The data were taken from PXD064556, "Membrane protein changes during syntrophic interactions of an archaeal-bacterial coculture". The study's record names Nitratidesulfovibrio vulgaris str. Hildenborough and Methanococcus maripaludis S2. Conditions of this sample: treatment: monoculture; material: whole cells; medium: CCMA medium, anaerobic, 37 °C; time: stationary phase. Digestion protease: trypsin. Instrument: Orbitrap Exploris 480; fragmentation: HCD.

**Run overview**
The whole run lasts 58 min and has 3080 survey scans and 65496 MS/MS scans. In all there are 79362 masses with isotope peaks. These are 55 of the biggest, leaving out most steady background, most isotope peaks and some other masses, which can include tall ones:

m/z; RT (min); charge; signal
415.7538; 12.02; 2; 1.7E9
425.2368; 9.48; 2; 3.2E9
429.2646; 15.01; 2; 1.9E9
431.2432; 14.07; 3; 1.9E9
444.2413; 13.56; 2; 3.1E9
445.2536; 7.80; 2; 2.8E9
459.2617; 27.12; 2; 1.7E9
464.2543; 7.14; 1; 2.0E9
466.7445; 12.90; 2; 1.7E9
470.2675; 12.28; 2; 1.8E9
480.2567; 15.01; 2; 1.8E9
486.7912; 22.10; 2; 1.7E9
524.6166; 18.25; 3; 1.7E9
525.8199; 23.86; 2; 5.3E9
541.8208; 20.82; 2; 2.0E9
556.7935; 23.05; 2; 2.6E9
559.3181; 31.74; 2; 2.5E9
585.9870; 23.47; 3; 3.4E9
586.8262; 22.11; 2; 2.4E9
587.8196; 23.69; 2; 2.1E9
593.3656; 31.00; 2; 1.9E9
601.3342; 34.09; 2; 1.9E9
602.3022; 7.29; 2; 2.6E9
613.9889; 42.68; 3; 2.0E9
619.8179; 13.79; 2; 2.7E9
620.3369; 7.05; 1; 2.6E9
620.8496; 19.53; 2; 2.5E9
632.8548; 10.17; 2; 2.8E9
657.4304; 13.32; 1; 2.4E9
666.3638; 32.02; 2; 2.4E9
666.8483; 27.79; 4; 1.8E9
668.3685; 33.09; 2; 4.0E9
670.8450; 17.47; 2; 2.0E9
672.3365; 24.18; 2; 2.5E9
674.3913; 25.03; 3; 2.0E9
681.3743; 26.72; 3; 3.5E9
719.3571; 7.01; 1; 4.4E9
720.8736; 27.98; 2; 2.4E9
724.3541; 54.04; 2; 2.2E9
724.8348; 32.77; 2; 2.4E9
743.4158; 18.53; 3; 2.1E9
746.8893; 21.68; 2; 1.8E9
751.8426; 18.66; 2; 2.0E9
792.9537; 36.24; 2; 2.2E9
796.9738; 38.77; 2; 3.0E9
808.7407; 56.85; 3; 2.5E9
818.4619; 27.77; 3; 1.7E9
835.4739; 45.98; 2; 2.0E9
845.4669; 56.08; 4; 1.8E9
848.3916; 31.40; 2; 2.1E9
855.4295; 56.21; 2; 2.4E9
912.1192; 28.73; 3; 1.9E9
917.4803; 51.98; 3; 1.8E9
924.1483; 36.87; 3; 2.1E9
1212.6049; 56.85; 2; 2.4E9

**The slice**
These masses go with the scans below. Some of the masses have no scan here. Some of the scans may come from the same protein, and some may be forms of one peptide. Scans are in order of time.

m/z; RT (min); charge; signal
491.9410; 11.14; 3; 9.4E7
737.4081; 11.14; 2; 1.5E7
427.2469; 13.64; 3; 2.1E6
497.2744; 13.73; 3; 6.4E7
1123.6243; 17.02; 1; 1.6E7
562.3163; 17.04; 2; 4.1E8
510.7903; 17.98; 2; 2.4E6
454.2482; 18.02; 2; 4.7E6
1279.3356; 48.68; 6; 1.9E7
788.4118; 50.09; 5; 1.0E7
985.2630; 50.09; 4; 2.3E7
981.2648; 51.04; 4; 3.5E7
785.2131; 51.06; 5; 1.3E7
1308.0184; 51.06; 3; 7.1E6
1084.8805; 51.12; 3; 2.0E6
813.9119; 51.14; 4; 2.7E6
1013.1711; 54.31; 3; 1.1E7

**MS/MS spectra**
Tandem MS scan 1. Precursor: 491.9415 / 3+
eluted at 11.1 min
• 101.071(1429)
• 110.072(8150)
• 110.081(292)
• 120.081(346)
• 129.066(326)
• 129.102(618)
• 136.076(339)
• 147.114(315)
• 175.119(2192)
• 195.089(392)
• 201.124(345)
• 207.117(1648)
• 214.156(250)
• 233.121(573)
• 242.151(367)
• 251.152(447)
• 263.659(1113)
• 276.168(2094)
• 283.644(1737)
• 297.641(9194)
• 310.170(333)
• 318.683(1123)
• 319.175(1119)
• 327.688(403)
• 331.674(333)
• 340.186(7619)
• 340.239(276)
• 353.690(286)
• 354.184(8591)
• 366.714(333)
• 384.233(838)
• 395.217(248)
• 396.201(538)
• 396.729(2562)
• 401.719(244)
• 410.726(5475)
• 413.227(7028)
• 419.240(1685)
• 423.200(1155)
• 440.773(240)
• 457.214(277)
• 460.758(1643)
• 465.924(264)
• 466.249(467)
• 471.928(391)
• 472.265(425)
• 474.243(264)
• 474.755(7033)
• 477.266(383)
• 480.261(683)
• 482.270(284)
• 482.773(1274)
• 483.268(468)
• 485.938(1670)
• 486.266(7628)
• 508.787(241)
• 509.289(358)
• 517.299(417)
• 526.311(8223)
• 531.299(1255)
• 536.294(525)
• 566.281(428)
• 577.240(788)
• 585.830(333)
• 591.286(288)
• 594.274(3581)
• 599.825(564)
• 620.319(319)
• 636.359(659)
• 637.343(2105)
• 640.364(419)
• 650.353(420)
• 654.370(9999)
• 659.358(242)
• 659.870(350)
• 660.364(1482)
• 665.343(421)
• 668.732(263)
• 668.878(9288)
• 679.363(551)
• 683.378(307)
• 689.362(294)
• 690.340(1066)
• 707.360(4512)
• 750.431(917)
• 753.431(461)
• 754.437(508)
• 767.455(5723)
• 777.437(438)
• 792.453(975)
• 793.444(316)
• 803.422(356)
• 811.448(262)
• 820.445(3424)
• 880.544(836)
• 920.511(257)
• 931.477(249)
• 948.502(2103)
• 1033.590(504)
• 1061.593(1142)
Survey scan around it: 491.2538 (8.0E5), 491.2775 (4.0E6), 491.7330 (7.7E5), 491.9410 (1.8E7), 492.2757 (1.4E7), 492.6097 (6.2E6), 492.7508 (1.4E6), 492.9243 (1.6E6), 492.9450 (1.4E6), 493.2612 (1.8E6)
Possible identities: {"HGRNEILQIHTR": 0.99}
Peaks accounted for: 175.12 (y1), 276.17 (y2), 413.23 (y3), 207.12 (y3²⁺), 526.31 (y4), 263.66 (y4²⁺), 654.37 (y5), 327.69 (y5²⁺), 767.46 (y6), 384.23 (y6²⁺), 880.54 (y7), 440.77 (y7²⁺), 640.36 (y10²⁺), 668.88 (y11²⁺), 195.09 (b2), 233.12 (b4²⁺), 594.27 (b5), 297.64 (b5²⁺), 707.36 (b6), 354.18 (b6²⁺), 820.45 (b7), 410.73 (b7²⁺), 948.50 (b8), 474.76 (b8²⁺), 1061.59 (b9), 531.30 (b9²⁺), 599.83 (b10²⁺), 650.35 (b11²⁺), 395.22 (y3-H2O), 396.20 (y3-NH3), 509.29 (y4-NH3), 636.36 (y5-H2O), 637.34 (y5-NH3), 318.68 (y5-H2O²⁺), 319.18 (y5-NH3²⁺), 750.43 (y6-NH3), 659.87 (y11-H2O²⁺), 660.36 (y11-NH3²⁺), 690.34 (b6-NH3), 803.42 (b7-NH3), 401.72 (b7-H2O²⁺), 931.48 (b8-NH3), 566.28 (a5), 679.36 (a6), 792.45 (a7), 920.51 (a8), 1033.59 (a9), 485.94 (parent-H2O³⁺), 486.27 (parent-NH3³⁺), 214.16 (LQ-CO internal), 242.15 (LQ internal), 251.15 (IH internal), 457.21 (GRNE internal), 480.26 (QIHT internal), 101.07 (imm. Q), 110.07 (imm. H)

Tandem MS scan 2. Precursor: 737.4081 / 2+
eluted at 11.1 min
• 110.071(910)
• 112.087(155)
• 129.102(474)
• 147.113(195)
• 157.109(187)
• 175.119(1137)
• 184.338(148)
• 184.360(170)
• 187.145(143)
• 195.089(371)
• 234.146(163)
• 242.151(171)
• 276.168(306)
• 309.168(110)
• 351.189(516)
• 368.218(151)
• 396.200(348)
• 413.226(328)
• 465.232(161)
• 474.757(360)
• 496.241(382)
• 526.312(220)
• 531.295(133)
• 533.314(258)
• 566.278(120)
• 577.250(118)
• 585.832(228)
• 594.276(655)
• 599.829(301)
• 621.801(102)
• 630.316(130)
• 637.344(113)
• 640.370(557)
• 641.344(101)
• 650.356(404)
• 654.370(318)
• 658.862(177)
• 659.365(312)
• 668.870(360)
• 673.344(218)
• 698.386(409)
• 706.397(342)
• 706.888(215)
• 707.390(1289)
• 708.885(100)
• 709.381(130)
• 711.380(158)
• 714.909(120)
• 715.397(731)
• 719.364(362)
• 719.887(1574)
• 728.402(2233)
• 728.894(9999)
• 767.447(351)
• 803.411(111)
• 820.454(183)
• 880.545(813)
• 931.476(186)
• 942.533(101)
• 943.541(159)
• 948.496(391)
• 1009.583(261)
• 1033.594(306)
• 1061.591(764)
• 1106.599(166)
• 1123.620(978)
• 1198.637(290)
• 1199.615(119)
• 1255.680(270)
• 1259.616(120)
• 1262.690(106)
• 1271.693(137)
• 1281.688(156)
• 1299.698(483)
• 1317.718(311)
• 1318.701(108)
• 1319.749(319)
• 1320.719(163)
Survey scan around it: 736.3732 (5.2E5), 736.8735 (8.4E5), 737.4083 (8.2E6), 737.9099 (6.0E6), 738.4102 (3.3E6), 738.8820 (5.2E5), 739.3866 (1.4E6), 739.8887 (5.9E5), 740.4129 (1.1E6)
The same neutral mass as scan 1, in a different charge state and at about the same time. The peaks in common include that scan's y2, y3, y4, y5, y6, y7, y10²⁺ and y11²⁺.
Possible identities: {"HGRNEILQIHTR": 0.99}
Peaks accounted for: 175.12 (y1), 276.17 (y2), 413.23 (y3), 526.31 (y4), 654.37 (y5), 767.45 (y6), 880.55 (y7), 1009.58 (y8), 1123.62 (y9), 640.37 (y10²⁺), 668.87 (y11²⁺), 195.09 (b2), 351.19 (b3), 465.23 (b4), 594.28 (b5), 820.45 (b7), 948.50 (b8), 474.76 (b8²⁺), 1061.59 (b9), 531.30 (b9²⁺), 1198.64 (b10), 599.83 (b10²⁺), 1299.70 (b11), 650.36 (b11²⁺), 157.11 (y1-H2O), 396.20 (y3-NH3), 637.34 (y5-NH3), 1106.60 (y9-NH3), 1262.69 (y10-NH3), 577.25 (b5-NH3), 803.41 (b7-NH3), 931.48 (b8-NH3), 1281.69 (b11-H2O), 641.34 (b11-H2O²⁺), 566.28 (a5), 1033.59 (a9), 1271.69 (a11), 728.40 (parent-H2O²⁺), 728.89 (parent-NH3²⁺), 242.15 (LQ internal), 110.07 (imm. H), 112.09 (imm. R-NH3)

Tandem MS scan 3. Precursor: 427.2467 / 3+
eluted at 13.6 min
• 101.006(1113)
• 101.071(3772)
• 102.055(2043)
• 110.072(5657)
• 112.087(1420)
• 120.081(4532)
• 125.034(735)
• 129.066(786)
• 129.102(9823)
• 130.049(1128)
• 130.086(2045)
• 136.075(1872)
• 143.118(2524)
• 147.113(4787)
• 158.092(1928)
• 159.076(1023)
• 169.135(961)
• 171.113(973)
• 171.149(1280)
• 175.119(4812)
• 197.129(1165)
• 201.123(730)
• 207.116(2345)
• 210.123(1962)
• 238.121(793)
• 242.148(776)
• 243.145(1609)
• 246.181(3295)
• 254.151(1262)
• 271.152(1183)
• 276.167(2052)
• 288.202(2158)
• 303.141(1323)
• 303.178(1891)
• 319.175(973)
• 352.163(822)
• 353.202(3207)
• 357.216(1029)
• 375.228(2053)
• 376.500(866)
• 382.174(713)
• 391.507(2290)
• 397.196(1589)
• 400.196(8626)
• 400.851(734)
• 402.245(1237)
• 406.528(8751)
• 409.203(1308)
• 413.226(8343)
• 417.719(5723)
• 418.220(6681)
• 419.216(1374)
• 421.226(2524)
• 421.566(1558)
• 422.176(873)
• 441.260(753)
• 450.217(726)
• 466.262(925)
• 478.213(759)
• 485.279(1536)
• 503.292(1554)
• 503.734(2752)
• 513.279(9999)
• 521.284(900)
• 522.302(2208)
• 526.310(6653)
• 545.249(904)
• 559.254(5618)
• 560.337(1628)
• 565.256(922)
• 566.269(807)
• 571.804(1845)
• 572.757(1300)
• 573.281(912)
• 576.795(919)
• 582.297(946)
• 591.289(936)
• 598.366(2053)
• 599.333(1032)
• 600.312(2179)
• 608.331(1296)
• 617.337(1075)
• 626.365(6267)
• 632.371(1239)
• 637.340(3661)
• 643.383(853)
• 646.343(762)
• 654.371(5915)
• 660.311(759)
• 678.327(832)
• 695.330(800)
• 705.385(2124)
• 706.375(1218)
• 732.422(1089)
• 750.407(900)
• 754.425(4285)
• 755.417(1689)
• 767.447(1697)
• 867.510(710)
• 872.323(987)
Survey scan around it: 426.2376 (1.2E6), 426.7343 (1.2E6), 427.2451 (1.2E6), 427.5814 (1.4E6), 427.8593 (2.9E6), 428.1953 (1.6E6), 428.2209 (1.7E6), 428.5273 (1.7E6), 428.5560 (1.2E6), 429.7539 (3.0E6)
Relative to scan 2, the neutral mass is about 194.08 Da lighter. The peaks in common include scan 2's y1, y2, y3, y4, y5 and y6. Shifted by that mass: scan 2's b4 to 271.15 (b2 here), b5 to 400.20 (b3 here), b7 to 626.37 (b5 here), b8 to 754.43 (b6 here), b9 to 867.51 (b7 here).
Possible identities: {"RNEILQIHTR": 0.99}
Peaks accounted for: 175.12 (y1), 276.17 (y2), 413.23 (y3), 207.12 (y3²⁺), 526.31 (y4), 654.37 (y5), 767.45 (y6), 271.15 (b2), 400.20 (b3), 513.28 (b4), 626.37 (b5), 754.43 (b6), 867.51 (b7), 158.09 (y1-NH3), 637.34 (y5-NH3), 319.18 (y5-NH3²⁺), 375.23 (y6-H2O²⁺), 598.37 (a5), 421.57 (parent-NH3³⁺), 101.07 (imm. Q), 102.06 (imm. E), 110.07 (imm. H), 112.09 (imm. R-NH3)

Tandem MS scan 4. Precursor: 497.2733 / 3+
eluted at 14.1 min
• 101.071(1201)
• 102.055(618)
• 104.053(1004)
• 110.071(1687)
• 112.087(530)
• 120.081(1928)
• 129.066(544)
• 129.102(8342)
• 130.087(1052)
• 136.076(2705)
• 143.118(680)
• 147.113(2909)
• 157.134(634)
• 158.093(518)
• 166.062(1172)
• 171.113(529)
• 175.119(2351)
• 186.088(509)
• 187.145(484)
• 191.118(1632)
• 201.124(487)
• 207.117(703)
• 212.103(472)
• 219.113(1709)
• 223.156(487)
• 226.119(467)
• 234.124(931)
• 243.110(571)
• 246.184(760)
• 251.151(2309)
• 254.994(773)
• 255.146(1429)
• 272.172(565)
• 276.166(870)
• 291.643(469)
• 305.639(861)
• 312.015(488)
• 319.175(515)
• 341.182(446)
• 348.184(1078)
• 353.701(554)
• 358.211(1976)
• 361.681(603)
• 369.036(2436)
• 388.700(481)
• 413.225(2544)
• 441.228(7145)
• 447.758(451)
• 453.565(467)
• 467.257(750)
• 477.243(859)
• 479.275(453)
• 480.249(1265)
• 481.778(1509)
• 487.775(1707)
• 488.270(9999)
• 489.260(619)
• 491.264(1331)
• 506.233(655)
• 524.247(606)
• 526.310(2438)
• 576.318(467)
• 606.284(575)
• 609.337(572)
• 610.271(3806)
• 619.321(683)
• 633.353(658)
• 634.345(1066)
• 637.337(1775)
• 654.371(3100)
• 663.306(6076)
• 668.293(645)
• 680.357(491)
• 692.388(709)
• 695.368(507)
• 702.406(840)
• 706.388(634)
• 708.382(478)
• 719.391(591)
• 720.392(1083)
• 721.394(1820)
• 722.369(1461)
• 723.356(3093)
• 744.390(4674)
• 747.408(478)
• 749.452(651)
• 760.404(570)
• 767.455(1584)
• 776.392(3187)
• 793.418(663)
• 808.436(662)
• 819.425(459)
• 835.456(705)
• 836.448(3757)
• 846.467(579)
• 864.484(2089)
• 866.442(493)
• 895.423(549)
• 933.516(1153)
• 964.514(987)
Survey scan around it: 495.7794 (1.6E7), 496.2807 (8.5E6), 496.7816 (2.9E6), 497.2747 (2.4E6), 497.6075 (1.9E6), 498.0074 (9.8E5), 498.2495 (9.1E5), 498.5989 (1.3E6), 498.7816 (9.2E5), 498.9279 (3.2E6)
Compared with scan 1, the neutral mass is about 16.00 Da heavier. Recurring here: that scan's y1, y2, y3, y3²⁺, y4, y5 and y6. Moved by the same mass, divided by the ion's charge: that scan's b5 to 610.27, b5²⁺ to 305.64, b6 to 723.36, b7 to 836.45.
Possible identities: {"H[+15.9949]GRNEILQIHTR": 0.65}
Peaks accounted for: 175.12 (y1), 276.17 (y2), 413.23 (y3), 207.12 (y3²⁺), 526.31 (y4), 654.37 (y5), 767.46 (y6), 610.27 (b5), 305.64 (b5²⁺), 723.36 (b6), 836.45 (b7), 158.09 (y1-NH3), 255.15 (y4-NH3²⁺), 637.34 (y5-NH3), 319.18 (y5-NH3²⁺), 491.26 (parent-H2O³⁺), 101.07 (imm. Q), 102.06 (imm. E), 110.07 (imm. H), 112.09 (imm. R-NH3)

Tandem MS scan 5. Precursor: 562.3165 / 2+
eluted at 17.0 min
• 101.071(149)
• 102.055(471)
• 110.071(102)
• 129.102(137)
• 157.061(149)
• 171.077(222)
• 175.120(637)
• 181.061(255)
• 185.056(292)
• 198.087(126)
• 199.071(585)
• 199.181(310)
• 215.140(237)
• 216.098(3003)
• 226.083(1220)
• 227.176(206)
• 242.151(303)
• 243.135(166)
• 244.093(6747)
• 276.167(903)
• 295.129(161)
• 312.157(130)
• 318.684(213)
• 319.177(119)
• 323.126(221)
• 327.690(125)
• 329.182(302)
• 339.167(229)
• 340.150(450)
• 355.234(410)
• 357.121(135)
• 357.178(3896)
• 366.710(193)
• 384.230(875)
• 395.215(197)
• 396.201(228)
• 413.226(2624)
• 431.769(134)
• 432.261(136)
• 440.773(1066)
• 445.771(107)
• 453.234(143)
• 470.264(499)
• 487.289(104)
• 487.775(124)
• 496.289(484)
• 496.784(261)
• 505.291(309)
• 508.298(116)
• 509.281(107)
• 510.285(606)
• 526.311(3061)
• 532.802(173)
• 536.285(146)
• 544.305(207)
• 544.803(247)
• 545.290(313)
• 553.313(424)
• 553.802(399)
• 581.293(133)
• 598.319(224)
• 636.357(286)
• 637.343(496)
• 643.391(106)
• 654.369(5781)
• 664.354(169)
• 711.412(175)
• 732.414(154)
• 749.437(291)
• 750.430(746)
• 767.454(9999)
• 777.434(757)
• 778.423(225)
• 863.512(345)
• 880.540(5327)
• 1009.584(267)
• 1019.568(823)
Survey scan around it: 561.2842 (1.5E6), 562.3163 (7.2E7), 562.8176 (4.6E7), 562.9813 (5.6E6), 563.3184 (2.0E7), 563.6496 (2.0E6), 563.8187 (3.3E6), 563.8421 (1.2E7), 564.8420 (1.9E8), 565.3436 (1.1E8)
Compared with scan 3, the neutral mass is about 156.10 Da lighter. Recurring here: that scan's y1, y2, y3, y4, y5 and y6. Shifted by that mass: scan 3's b3 to 244.09 (b2 here), b4 to 357.18 (b3 here), b5 to 470.26 (b4 here), b6 to 598.32 (b5 here), b7 to 711.41 (b6 here).
Possible identities: {"NEILQIHTR": 0.99}
Peaks accounted for: 175.12 (y1), 276.17 (y2), 413.23 (y3), 526.31 (y4), 654.37 (y5), 327.69 (y5²⁺), 767.45 (y6), 384.23 (y6²⁺), 880.54 (y7), 440.77 (y7²⁺), 1009.58 (y8), 505.29 (y8²⁺), 244.09 (b2), 357.18 (b3), 470.26 (b4), 598.32 (b5), 711.41 (b6), 395.22 (y3-H2O), 396.20 (y3-NH3), 508.30 (y4-H2O), 509.28 (y4-NH3), 636.36 (y5-H2O), 637.34 (y5-NH3), 318.68 (y5-H2O²⁺), 319.18 (y5-NH3²⁺), 749.44 (y6-H2O), 750.43 (y6-NH3), 863.51 (y7-NH3), 431.77 (y7-H2O²⁺), 432.26 (y7-NH3²⁺), 496.29 (y8-H2O²⁺), 496.78 (y8-NH3²⁺), 226.08 (b2-H2O), 339.17 (b3-H2O), 340.15 (b3-NH3), 453.23 (b4-NH3), 581.29 (b5-NH3), 216.10 (a2), 329.18 (a3), 553.31 (parent-H2O²⁺), 553.80 (parent-NH3²⁺), 199.18 (IL-CO internal), 215.14 (EI-CO internal), 227.18 (IL internal), 242.15 (LQ internal), 243.14 (EI internal), 355.23 (ILQ internal), 101.07 (imm. Q), 102.06 (imm. E), 110.07 (imm. H)

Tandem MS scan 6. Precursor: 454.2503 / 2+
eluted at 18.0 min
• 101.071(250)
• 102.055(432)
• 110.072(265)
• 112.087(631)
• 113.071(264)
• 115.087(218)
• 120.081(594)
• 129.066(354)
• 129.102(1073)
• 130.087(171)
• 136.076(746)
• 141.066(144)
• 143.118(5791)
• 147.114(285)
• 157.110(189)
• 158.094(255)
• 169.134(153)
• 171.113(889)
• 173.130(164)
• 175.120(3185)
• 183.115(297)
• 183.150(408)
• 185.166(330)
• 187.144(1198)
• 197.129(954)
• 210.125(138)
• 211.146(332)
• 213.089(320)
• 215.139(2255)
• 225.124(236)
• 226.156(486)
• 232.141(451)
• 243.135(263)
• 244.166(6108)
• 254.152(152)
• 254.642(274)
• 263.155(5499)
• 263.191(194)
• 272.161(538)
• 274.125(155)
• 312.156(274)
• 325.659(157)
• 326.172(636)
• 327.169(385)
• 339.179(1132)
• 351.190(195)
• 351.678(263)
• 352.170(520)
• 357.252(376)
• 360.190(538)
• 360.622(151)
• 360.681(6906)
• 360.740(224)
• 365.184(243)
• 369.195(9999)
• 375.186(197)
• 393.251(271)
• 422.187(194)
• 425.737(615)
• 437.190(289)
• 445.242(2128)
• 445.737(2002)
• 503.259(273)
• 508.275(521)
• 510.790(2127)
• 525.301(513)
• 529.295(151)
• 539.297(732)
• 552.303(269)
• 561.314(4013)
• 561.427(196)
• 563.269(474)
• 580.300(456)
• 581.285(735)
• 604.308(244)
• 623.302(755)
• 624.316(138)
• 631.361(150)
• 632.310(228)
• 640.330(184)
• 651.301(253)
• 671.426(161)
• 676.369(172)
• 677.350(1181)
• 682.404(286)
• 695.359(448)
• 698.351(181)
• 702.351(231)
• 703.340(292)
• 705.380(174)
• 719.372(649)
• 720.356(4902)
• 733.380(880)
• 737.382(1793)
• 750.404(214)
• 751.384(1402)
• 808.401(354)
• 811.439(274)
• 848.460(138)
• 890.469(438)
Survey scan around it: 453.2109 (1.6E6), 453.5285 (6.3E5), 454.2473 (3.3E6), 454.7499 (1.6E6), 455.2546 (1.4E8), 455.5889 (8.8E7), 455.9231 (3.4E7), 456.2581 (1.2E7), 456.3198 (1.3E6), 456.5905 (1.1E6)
Possible identities: {"GIPDRHGR": 0.99}
Peaks accounted for: 175.12 (y1), 232.14 (y2), 525.30 (y4), 263.16 (y4²⁺), 640.33 (y5), 737.38 (y6), 425.74 (y7²⁺), 171.11 (b2), 539.30 (b5), 733.38 (b7), 157.11 (y1-H2O), 158.09 (y1-NH3), 351.19 (y3-H2O), 352.17 (y3-NH3), 508.28 (y4-NH3), 254.64 (y4-NH3²⁺), 623.30 (y5-NH3), 312.16 (y5-NH3²⁺), 719.37 (y6-H2O), 720.36 (y6-NH3), 360.19 (y6-H2O²⁺), 360.68 (y6-NH3²⁺), 365.18 (b4-H2O), 143.12 (a2), 705.38 (a7), 445.24 (parent-H2O²⁺), 445.74 (parent-NH3²⁺), 183.15 (IP-CO internal), 211.15 (IP internal), 213.09 (PD internal), 326.17 (IPD internal), 563.27 (PDRHG internal), 110.07 (imm. H), 112.09 (imm. R-NH3)

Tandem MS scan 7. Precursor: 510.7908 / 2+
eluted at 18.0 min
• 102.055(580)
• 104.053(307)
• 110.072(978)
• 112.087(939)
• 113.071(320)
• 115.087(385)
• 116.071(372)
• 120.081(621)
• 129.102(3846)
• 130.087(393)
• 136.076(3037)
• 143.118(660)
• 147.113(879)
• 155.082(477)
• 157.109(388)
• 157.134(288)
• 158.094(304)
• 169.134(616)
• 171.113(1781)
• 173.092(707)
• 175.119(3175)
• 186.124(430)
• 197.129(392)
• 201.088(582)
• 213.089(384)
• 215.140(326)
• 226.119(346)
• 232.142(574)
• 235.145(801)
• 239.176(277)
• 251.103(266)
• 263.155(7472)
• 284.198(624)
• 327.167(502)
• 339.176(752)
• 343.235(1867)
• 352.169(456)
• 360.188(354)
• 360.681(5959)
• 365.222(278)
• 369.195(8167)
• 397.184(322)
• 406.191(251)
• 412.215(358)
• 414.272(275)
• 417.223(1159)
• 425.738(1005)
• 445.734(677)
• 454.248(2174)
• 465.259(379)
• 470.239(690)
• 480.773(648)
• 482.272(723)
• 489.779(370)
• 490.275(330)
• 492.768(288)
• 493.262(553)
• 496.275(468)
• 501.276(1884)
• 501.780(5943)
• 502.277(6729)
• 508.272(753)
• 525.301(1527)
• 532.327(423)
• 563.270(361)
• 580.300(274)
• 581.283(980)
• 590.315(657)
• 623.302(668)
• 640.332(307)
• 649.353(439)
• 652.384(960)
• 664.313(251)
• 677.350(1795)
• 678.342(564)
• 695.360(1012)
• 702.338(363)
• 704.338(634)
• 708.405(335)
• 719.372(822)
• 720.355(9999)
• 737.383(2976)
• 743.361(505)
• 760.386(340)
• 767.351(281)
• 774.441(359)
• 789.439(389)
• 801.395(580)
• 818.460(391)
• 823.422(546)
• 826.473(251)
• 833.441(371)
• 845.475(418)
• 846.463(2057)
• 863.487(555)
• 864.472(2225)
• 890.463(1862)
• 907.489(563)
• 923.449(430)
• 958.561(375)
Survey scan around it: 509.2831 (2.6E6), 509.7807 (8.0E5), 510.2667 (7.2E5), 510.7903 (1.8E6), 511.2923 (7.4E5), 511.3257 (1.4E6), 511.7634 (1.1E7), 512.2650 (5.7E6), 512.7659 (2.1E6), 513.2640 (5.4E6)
Against scan 6, the neutral mass is about 113.08 Da heavier. Recurring here: scan 6's y1, y2, y4, y4²⁺, y5, y6 and y7²⁺. Moved by the same mass: that scan's b2 to 284.20 (b3 here), b5 to 652.38 (b6 here), b7 to 846.46 (b8 here).
Possible identities: {"IGIPDRHGR": 0.99}
Peaks accounted for: 175.12 (y1), 232.14 (y2), 525.30 (y4), 263.16 (y4²⁺), 640.33 (y5), 737.38 (y6), 425.74 (y7²⁺), 907.49 (y8), 454.25 (y8²⁺), 171.11 (b2), 284.20 (b3), 496.28 (b5), 652.38 (b6), 789.44 (b7), 846.46 (b8), 157.11 (y1-H2O), 158.09 (y1-NH3), 508.27 (y4-NH3), 623.30 (y5-NH3), 719.37 (y6-H2O), 720.36 (y6-NH3), 360.19 (y6-H2O²⁺), 360.68 (y6-NH3²⁺), 833.44 (y7-NH3), 417.22 (y7-NH3²⁺), 890.46 (y8-NH3), 445.73 (y8-NH3²⁺), 143.12 (a2), 501.78 (parent-H2O²⁺), 502.28 (parent-NH3²⁺), 213.09 (PD internal), 482.27 (IPDR internal), 563.27 (PDRHG internal), 110.07 (imm. H), 112.09 (imm. R-NH3)

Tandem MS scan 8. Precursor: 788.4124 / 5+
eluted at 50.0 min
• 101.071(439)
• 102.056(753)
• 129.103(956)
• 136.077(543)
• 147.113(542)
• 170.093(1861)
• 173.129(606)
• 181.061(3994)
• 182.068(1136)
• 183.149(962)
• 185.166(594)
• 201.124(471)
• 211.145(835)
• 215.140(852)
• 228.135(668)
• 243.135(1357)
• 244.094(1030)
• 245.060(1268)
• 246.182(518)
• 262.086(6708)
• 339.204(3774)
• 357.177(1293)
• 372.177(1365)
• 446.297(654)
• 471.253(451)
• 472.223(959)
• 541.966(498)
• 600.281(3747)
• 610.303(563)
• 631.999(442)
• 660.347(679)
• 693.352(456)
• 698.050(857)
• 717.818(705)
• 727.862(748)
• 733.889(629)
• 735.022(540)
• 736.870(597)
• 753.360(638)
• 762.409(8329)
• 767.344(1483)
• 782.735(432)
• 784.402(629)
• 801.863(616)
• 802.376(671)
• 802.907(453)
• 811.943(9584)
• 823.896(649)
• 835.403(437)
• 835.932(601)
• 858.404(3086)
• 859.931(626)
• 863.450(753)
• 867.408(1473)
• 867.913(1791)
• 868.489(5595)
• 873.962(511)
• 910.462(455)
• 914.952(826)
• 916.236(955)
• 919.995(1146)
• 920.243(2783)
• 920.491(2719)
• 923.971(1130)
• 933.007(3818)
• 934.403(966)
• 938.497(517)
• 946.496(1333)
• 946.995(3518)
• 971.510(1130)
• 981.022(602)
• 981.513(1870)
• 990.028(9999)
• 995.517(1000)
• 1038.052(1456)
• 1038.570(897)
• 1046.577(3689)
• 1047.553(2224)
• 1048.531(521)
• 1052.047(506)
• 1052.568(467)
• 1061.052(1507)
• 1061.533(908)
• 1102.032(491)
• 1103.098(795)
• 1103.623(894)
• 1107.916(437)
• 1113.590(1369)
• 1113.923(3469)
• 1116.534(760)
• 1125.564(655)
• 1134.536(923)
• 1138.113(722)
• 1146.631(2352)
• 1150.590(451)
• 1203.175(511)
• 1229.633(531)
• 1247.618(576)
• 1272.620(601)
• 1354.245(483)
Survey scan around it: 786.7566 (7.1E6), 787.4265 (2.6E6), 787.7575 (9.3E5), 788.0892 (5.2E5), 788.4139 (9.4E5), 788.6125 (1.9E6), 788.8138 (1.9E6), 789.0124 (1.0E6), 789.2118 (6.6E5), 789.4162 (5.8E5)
Possible identities: {"NM[+15.9949]PLQPDYEKSDVISILNELVGEYDRSKIESLVK": 0.99}
Peaks accounted for: 147.11 (y1), 246.18 (y2), 446.30 (y4), 733.89 (y12²⁺), 762.41 (y13²⁺), 811.94 (y14²⁺), 868.49 (y15²⁺), 933.01 (y16²⁺), 990.03 (y17²⁺), 660.35 (y17³⁺), 1046.58 (y18²⁺), 698.05 (y18³⁺), 1103.10 (y19²⁺), 1146.63 (y20²⁺), 1203.18 (y21²⁺), 1113.59 (y29³⁺), 262.09 (b2), 472.22 (b4), 600.28 (b5), 717.82 (b12²⁺), 767.34 (b13²⁺), 823.90 (b14²⁺), 867.41 (b15²⁺), 1102.03 (b19²⁺), 129.10 (y1-H2O), 215.14 (y4-NH3²⁺), 981.02 (y17-H2O²⁺), 981.51 (y17-NH3²⁺), 1038.05 (y18-NH3²⁺), 1138.11 (y20-NH3²⁺), 245.06 (b2-NH3), 858.40 (b15-H2O²⁺), 914.95 (b16-H2O²⁺), 173.13 (IS-CO internal), 183.15 (PL-CO internal), 201.12 (IS internal), 211.15 (PL internal), 228.14 (LN internal), 243.14 (EL internal), 244.09 (NE internal), 339.20 (PLQ internal), 357.18 (LNE internal), 101.07 (imm. Q), 102.06 (imm. E), 136.08 (imm. Y), 867.91 (b15²⁺+i), 1113.92 (y29³⁺+i)

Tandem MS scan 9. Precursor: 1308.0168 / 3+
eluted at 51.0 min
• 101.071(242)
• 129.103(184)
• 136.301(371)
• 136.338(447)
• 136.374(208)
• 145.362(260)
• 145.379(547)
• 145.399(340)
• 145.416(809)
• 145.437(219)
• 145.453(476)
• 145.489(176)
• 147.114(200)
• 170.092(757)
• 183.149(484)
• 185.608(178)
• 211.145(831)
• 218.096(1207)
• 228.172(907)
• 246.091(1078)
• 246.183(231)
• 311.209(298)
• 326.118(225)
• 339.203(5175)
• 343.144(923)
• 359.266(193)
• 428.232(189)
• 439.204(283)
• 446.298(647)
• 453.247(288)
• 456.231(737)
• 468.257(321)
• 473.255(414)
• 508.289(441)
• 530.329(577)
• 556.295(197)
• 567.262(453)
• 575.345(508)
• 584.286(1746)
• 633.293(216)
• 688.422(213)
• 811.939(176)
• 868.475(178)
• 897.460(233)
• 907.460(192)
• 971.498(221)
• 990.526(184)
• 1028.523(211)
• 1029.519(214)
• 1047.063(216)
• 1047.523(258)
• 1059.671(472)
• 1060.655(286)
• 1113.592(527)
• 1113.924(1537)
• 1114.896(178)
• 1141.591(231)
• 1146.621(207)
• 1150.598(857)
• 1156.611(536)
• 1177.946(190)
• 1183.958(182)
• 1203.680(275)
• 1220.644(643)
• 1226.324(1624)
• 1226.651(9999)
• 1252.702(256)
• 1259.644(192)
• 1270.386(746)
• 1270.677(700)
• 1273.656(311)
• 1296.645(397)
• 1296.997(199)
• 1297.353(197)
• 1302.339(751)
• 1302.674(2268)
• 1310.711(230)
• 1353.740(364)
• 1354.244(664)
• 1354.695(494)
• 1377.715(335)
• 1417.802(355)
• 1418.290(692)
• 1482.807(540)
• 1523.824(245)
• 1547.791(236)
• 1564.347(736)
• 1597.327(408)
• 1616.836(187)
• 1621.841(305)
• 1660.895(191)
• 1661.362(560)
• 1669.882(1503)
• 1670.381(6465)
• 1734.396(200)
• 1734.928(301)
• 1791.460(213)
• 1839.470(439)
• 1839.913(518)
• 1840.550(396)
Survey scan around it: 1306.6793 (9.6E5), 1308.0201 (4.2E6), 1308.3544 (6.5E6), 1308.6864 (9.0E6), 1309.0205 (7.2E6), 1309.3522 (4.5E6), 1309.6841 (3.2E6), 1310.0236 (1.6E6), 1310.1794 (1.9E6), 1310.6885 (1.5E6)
Against scan 8, this peptide measures about 16.00 Da lighter. Recurring here: that scan's y1, y2, y4, y14²⁺, y15²⁺ and y20²⁺. Shifted by that mass: that scan's b2 to 246.09, b4 to 456.23, b5 to 584.29.
Possible identities: {"NMPLQPDYEKSDVISILNELVGEYDRSKIESLVK": 0.99}
Peaks accounted for: 147.11 (y1), 246.18 (y2), 359.27 (y3), 446.30 (y4), 575.35 (y5), 688.42 (y6), 1059.67 (y9), 530.33 (y9²⁺), 1523.82 (y13), 811.94 (y14²⁺), 868.48 (y15²⁺), 1146.62 (y20²⁺), 1252.70 (y22²⁺), 1353.74 (y24²⁺), 1417.80 (y25²⁺), 1669.88 (y29²⁺), 1226.32 (y32³⁺), 246.09 (b2), 343.14 (b3), 456.23 (b4), 584.29 (b5), 1029.52 (b18²⁺), 1150.60 (b20²⁺), 129.10 (y1-H2O), 228.17 (y2-H2O), 1660.90 (y29-H2O²⁺), 1661.36 (y29-NH3²⁺), 326.12 (b3-NH3), 439.20 (b4-NH3), 567.26 (b5-NH3), 1141.59 (b20-H2O²⁺), 218.10 (a2), 428.23 (a4), 556.30 (a5), 1302.34 (parent-NH3³⁺), 339.20 (PLQ internal), 633.29 (PDYEK internal), 101.07 (imm. Q), 1302.67 (parent-NH3³⁺+i), 1354.24 (y24²⁺+i)

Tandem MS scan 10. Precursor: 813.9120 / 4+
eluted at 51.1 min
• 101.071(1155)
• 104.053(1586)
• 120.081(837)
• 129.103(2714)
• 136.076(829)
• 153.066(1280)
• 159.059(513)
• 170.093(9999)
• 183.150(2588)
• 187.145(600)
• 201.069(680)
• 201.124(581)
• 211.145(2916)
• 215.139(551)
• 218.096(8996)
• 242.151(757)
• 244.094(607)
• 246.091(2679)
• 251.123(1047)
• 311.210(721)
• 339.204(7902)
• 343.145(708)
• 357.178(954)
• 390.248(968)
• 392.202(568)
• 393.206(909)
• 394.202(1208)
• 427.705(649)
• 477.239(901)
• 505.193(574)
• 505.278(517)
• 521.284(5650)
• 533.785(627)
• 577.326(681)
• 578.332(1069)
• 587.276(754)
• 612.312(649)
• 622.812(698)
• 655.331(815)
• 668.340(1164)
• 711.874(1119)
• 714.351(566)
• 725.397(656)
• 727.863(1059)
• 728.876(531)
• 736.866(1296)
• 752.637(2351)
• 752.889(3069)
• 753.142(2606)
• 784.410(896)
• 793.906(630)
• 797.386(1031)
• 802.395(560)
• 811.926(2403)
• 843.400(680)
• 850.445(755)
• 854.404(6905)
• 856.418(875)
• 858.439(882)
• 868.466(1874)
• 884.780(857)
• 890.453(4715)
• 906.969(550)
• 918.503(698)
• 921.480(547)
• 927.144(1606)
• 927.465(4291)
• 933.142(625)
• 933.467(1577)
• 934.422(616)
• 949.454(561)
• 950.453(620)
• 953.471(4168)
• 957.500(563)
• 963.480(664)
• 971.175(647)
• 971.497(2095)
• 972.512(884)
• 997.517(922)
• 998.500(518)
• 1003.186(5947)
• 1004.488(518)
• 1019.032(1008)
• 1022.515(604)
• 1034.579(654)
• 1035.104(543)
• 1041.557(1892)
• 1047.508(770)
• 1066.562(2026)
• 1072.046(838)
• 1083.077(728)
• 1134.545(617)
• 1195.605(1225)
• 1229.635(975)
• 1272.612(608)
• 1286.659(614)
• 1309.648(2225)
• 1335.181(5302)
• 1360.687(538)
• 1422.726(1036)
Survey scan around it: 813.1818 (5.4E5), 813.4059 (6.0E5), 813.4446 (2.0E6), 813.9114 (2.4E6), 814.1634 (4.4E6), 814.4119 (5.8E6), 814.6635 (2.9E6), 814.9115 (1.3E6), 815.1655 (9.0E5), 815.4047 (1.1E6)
Relative to scan 9, the neutral mass is about 669.41 Da lighter. Recurring here: that scan's b2 and b3. Moved by the same mass, divided by the ion's charge: that scan's y13 to 854.40 (y7 here), y14²⁺ to 477.24 (y8²⁺ here), y20²⁺ to 811.93 (y14²⁺ here), y24²⁺ to 1019.03 (y18²⁺ here), y25²⁺ to 1083.08 (y19²⁺ here).
Possible identities: {"NMPLQPDYEKSDVISILNELVGEYDRSK": 0.99}
Peaks accounted for: 390.25 (y3), 505.28 (y4), 668.34 (y5), 797.39 (y6), 854.40 (y7), 427.71 (y7²⁺), 953.47 (y8), 477.24 (y8²⁺), 1066.56 (y9), 533.79 (y9²⁺), 1195.61 (y10), 1309.65 (y11), 655.33 (y11²⁺), 1422.73 (y12), 711.87 (y12²⁺), 811.93 (y14²⁺), 868.47 (y15²⁺), 1019.03 (y18²⁺), 1083.08 (y19²⁺), 1286.66 (y22²⁺), 1335.18 (y23²⁺), 890.45 (y23³⁺), 933.14 (y24³⁺), 1003.19 (y26³⁺), 752.64 (y26⁴⁺), 246.09 (b2), 343.15 (b3), 972.51 (b17²⁺), 129.10 (y1-H2O), 906.97 (b16-H2O²⁺), 963.48 (b17-H2O²⁺), 218.10 (a2), 183.15 (PL-CO internal), 201.12 (IS internal), 211.15 (PL internal), 242.15 (LQ internal), 244.09 (NE internal), 339.20 (PLQ internal), 357.18 (LNE internal), 505.19 (PDYE internal), 714.35 (PLQPDY internal), 101.07 (imm. Q), 104.05 (imm. M), 136.08 (imm. Y), 752.89 (y26⁴⁺+i), 753.14 (y26⁴⁺+2i)

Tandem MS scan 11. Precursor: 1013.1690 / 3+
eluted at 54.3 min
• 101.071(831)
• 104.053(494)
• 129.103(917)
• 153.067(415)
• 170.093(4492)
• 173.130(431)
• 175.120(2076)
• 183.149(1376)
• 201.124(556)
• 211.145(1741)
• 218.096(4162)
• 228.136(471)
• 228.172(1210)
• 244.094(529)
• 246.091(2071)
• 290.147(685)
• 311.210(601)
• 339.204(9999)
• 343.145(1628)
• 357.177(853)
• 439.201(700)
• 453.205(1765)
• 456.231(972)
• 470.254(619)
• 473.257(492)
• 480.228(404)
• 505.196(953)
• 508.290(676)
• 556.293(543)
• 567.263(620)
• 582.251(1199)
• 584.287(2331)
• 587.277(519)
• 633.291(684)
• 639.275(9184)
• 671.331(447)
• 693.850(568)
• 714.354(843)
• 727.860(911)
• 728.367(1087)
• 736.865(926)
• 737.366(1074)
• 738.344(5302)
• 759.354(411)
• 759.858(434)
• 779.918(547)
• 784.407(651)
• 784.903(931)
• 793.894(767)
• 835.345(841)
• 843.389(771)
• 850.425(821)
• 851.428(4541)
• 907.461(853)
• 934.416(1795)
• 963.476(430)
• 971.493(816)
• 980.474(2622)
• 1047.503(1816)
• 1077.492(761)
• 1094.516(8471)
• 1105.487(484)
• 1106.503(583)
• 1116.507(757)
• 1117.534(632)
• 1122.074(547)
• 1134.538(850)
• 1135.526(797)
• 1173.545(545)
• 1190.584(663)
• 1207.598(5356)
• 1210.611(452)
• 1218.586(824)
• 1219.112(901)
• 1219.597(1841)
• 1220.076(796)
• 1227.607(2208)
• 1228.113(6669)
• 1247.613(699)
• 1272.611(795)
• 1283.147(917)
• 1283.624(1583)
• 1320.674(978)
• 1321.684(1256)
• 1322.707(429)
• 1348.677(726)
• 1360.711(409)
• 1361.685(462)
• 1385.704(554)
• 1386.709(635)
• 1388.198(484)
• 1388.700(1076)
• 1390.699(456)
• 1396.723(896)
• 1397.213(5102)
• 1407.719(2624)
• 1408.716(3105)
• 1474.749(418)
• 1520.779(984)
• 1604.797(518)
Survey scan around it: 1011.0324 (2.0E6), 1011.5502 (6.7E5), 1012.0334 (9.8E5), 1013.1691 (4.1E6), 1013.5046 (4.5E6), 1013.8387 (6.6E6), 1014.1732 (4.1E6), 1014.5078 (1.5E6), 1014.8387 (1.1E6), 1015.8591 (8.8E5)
Relative to scan 10, the neutral mass is about 215.13 Da lighter. The peaks in common include that scan's b2 and b3. Moved by the same mass: scan 10's y3 to 175.12 (y1 here), y4 to 290.15 (y2 here), y6 to 582.25 (y4 here), y7 to 639.28 (y5 here), y8 to 738.34 (y6 here).
Possible identities: {"NMPLQPDYEKSDVISILNELVGEYDR": 0.99}
Peaks accounted for: 175.12 (y1), 290.15 (y2), 582.25 (y4), 639.28 (y5), 738.34 (y6), 851.43 (y7), 980.47 (y8), 1094.52 (y9), 1207.60 (y10), 1320.67 (y11), 1407.72 (y12), 1227.61 (y21²⁺), 246.09 (b2), 343.15 (b3), 456.23 (b4), 584.29 (b5), 759.35 (b13²⁺), 1077.49 (y9-NH3), 1390.70 (y12-NH3), 1388.20 (y24-NH3²⁺), 439.20 (b4-NH3), 567.26 (b5-NH3), 218.10 (a2), 556.29 (a5), 173.13 (IS-CO internal), 183.15 (PL-CO internal), 201.12 (IS internal), 211.15 (PL internal), 228.14 (LN internal), 244.09 (NE internal), 339.20 (PLQ internal), 357.18 (LNE internal), 505.20 (PDYE internal), 633.29 (PDYEK internal), 101.07 (imm. Q), 104.05 (imm. M), 759.86 (b13²⁺+i), 1321.68 (y11+i), 1388.70 (y24-NH3²⁺+i), 1408.72 (y12+i)

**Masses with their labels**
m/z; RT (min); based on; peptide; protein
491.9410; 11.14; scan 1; HGRNEILQIHTR; CDC48 cell division cycle protein family member (Q6M0U2)
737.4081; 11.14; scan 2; HGRNEILQIHTR; CDC48 cell division cycle protein family member (Q6M0U2)
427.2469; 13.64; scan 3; RNEILQIHTR; CDC48 cell division cycle protein family member (Q6M0U2)
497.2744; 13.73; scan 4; H[+15.9949]GRNEILQIHTR (uncertain); CDC48 cell division cycle protein family member (Q6M0U2), if the peptide is right
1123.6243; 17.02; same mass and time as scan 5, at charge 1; NEILQIHTR; CDC48 cell division cycle protein family member (Q6M0U2)
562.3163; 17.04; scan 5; NEILQIHTR; CDC48 cell division cycle protein family member (Q6M0U2)
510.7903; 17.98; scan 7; IGIPDRHGR; CDC48 cell division cycle protein family member (Q6M0U2)
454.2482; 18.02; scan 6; GIPDRHGR; CDC48 cell division cycle protein family member (Q6M0U2)
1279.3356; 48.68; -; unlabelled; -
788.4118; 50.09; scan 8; NM[+15.9949]PLQPDYEKSDVISILNELVGEYDRSKIESLVK; CDC48 cell division cycle protein family member (Q6M0U2)
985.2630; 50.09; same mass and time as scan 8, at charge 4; NM[+15.9949]PLQPDYEKSDVISILNELVGEYDRSKIESLVK; CDC48 cell division cycle protein family member (Q6M0U2)
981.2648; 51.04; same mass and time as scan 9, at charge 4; NMPLQPDYEKSDVISILNELVGEYDRSKIESLVK; CDC48 cell division cycle protein family member (Q6M0U2)
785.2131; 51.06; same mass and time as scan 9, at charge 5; NMPLQPDYEKSDVISILNELVGEYDRSKIESLVK; CDC48 cell division cycle protein family member (Q6M0U2)
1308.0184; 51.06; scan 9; NMPLQPDYEKSDVISILNELVGEYDRSKIESLVK; CDC48 cell division cycle protein family member (Q6M0U2)
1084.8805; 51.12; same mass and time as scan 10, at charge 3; NMPLQPDYEKSDVISILNELVGEYDRSK; CDC48 cell division cycle protein family member (Q6M0U2)
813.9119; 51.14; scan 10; NMPLQPDYEKSDVISILNELVGEYDRSK; CDC48 cell division cycle protein family member (Q6M0U2)
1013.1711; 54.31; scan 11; NMPLQPDYEKSDVISILNELVGEYDR; CDC48 cell division cycle protein family member (Q6M0U2)

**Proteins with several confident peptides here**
- Scans 1, 2, 3, 5, 6, 7, 8, 9, 10 and 11: 8 peptides of CDC48 cell division cycle protein family member (MMP0176, Q6M0U2). These scans cover residues 342-393 of its 788 residues. Scan 4 may belong here too.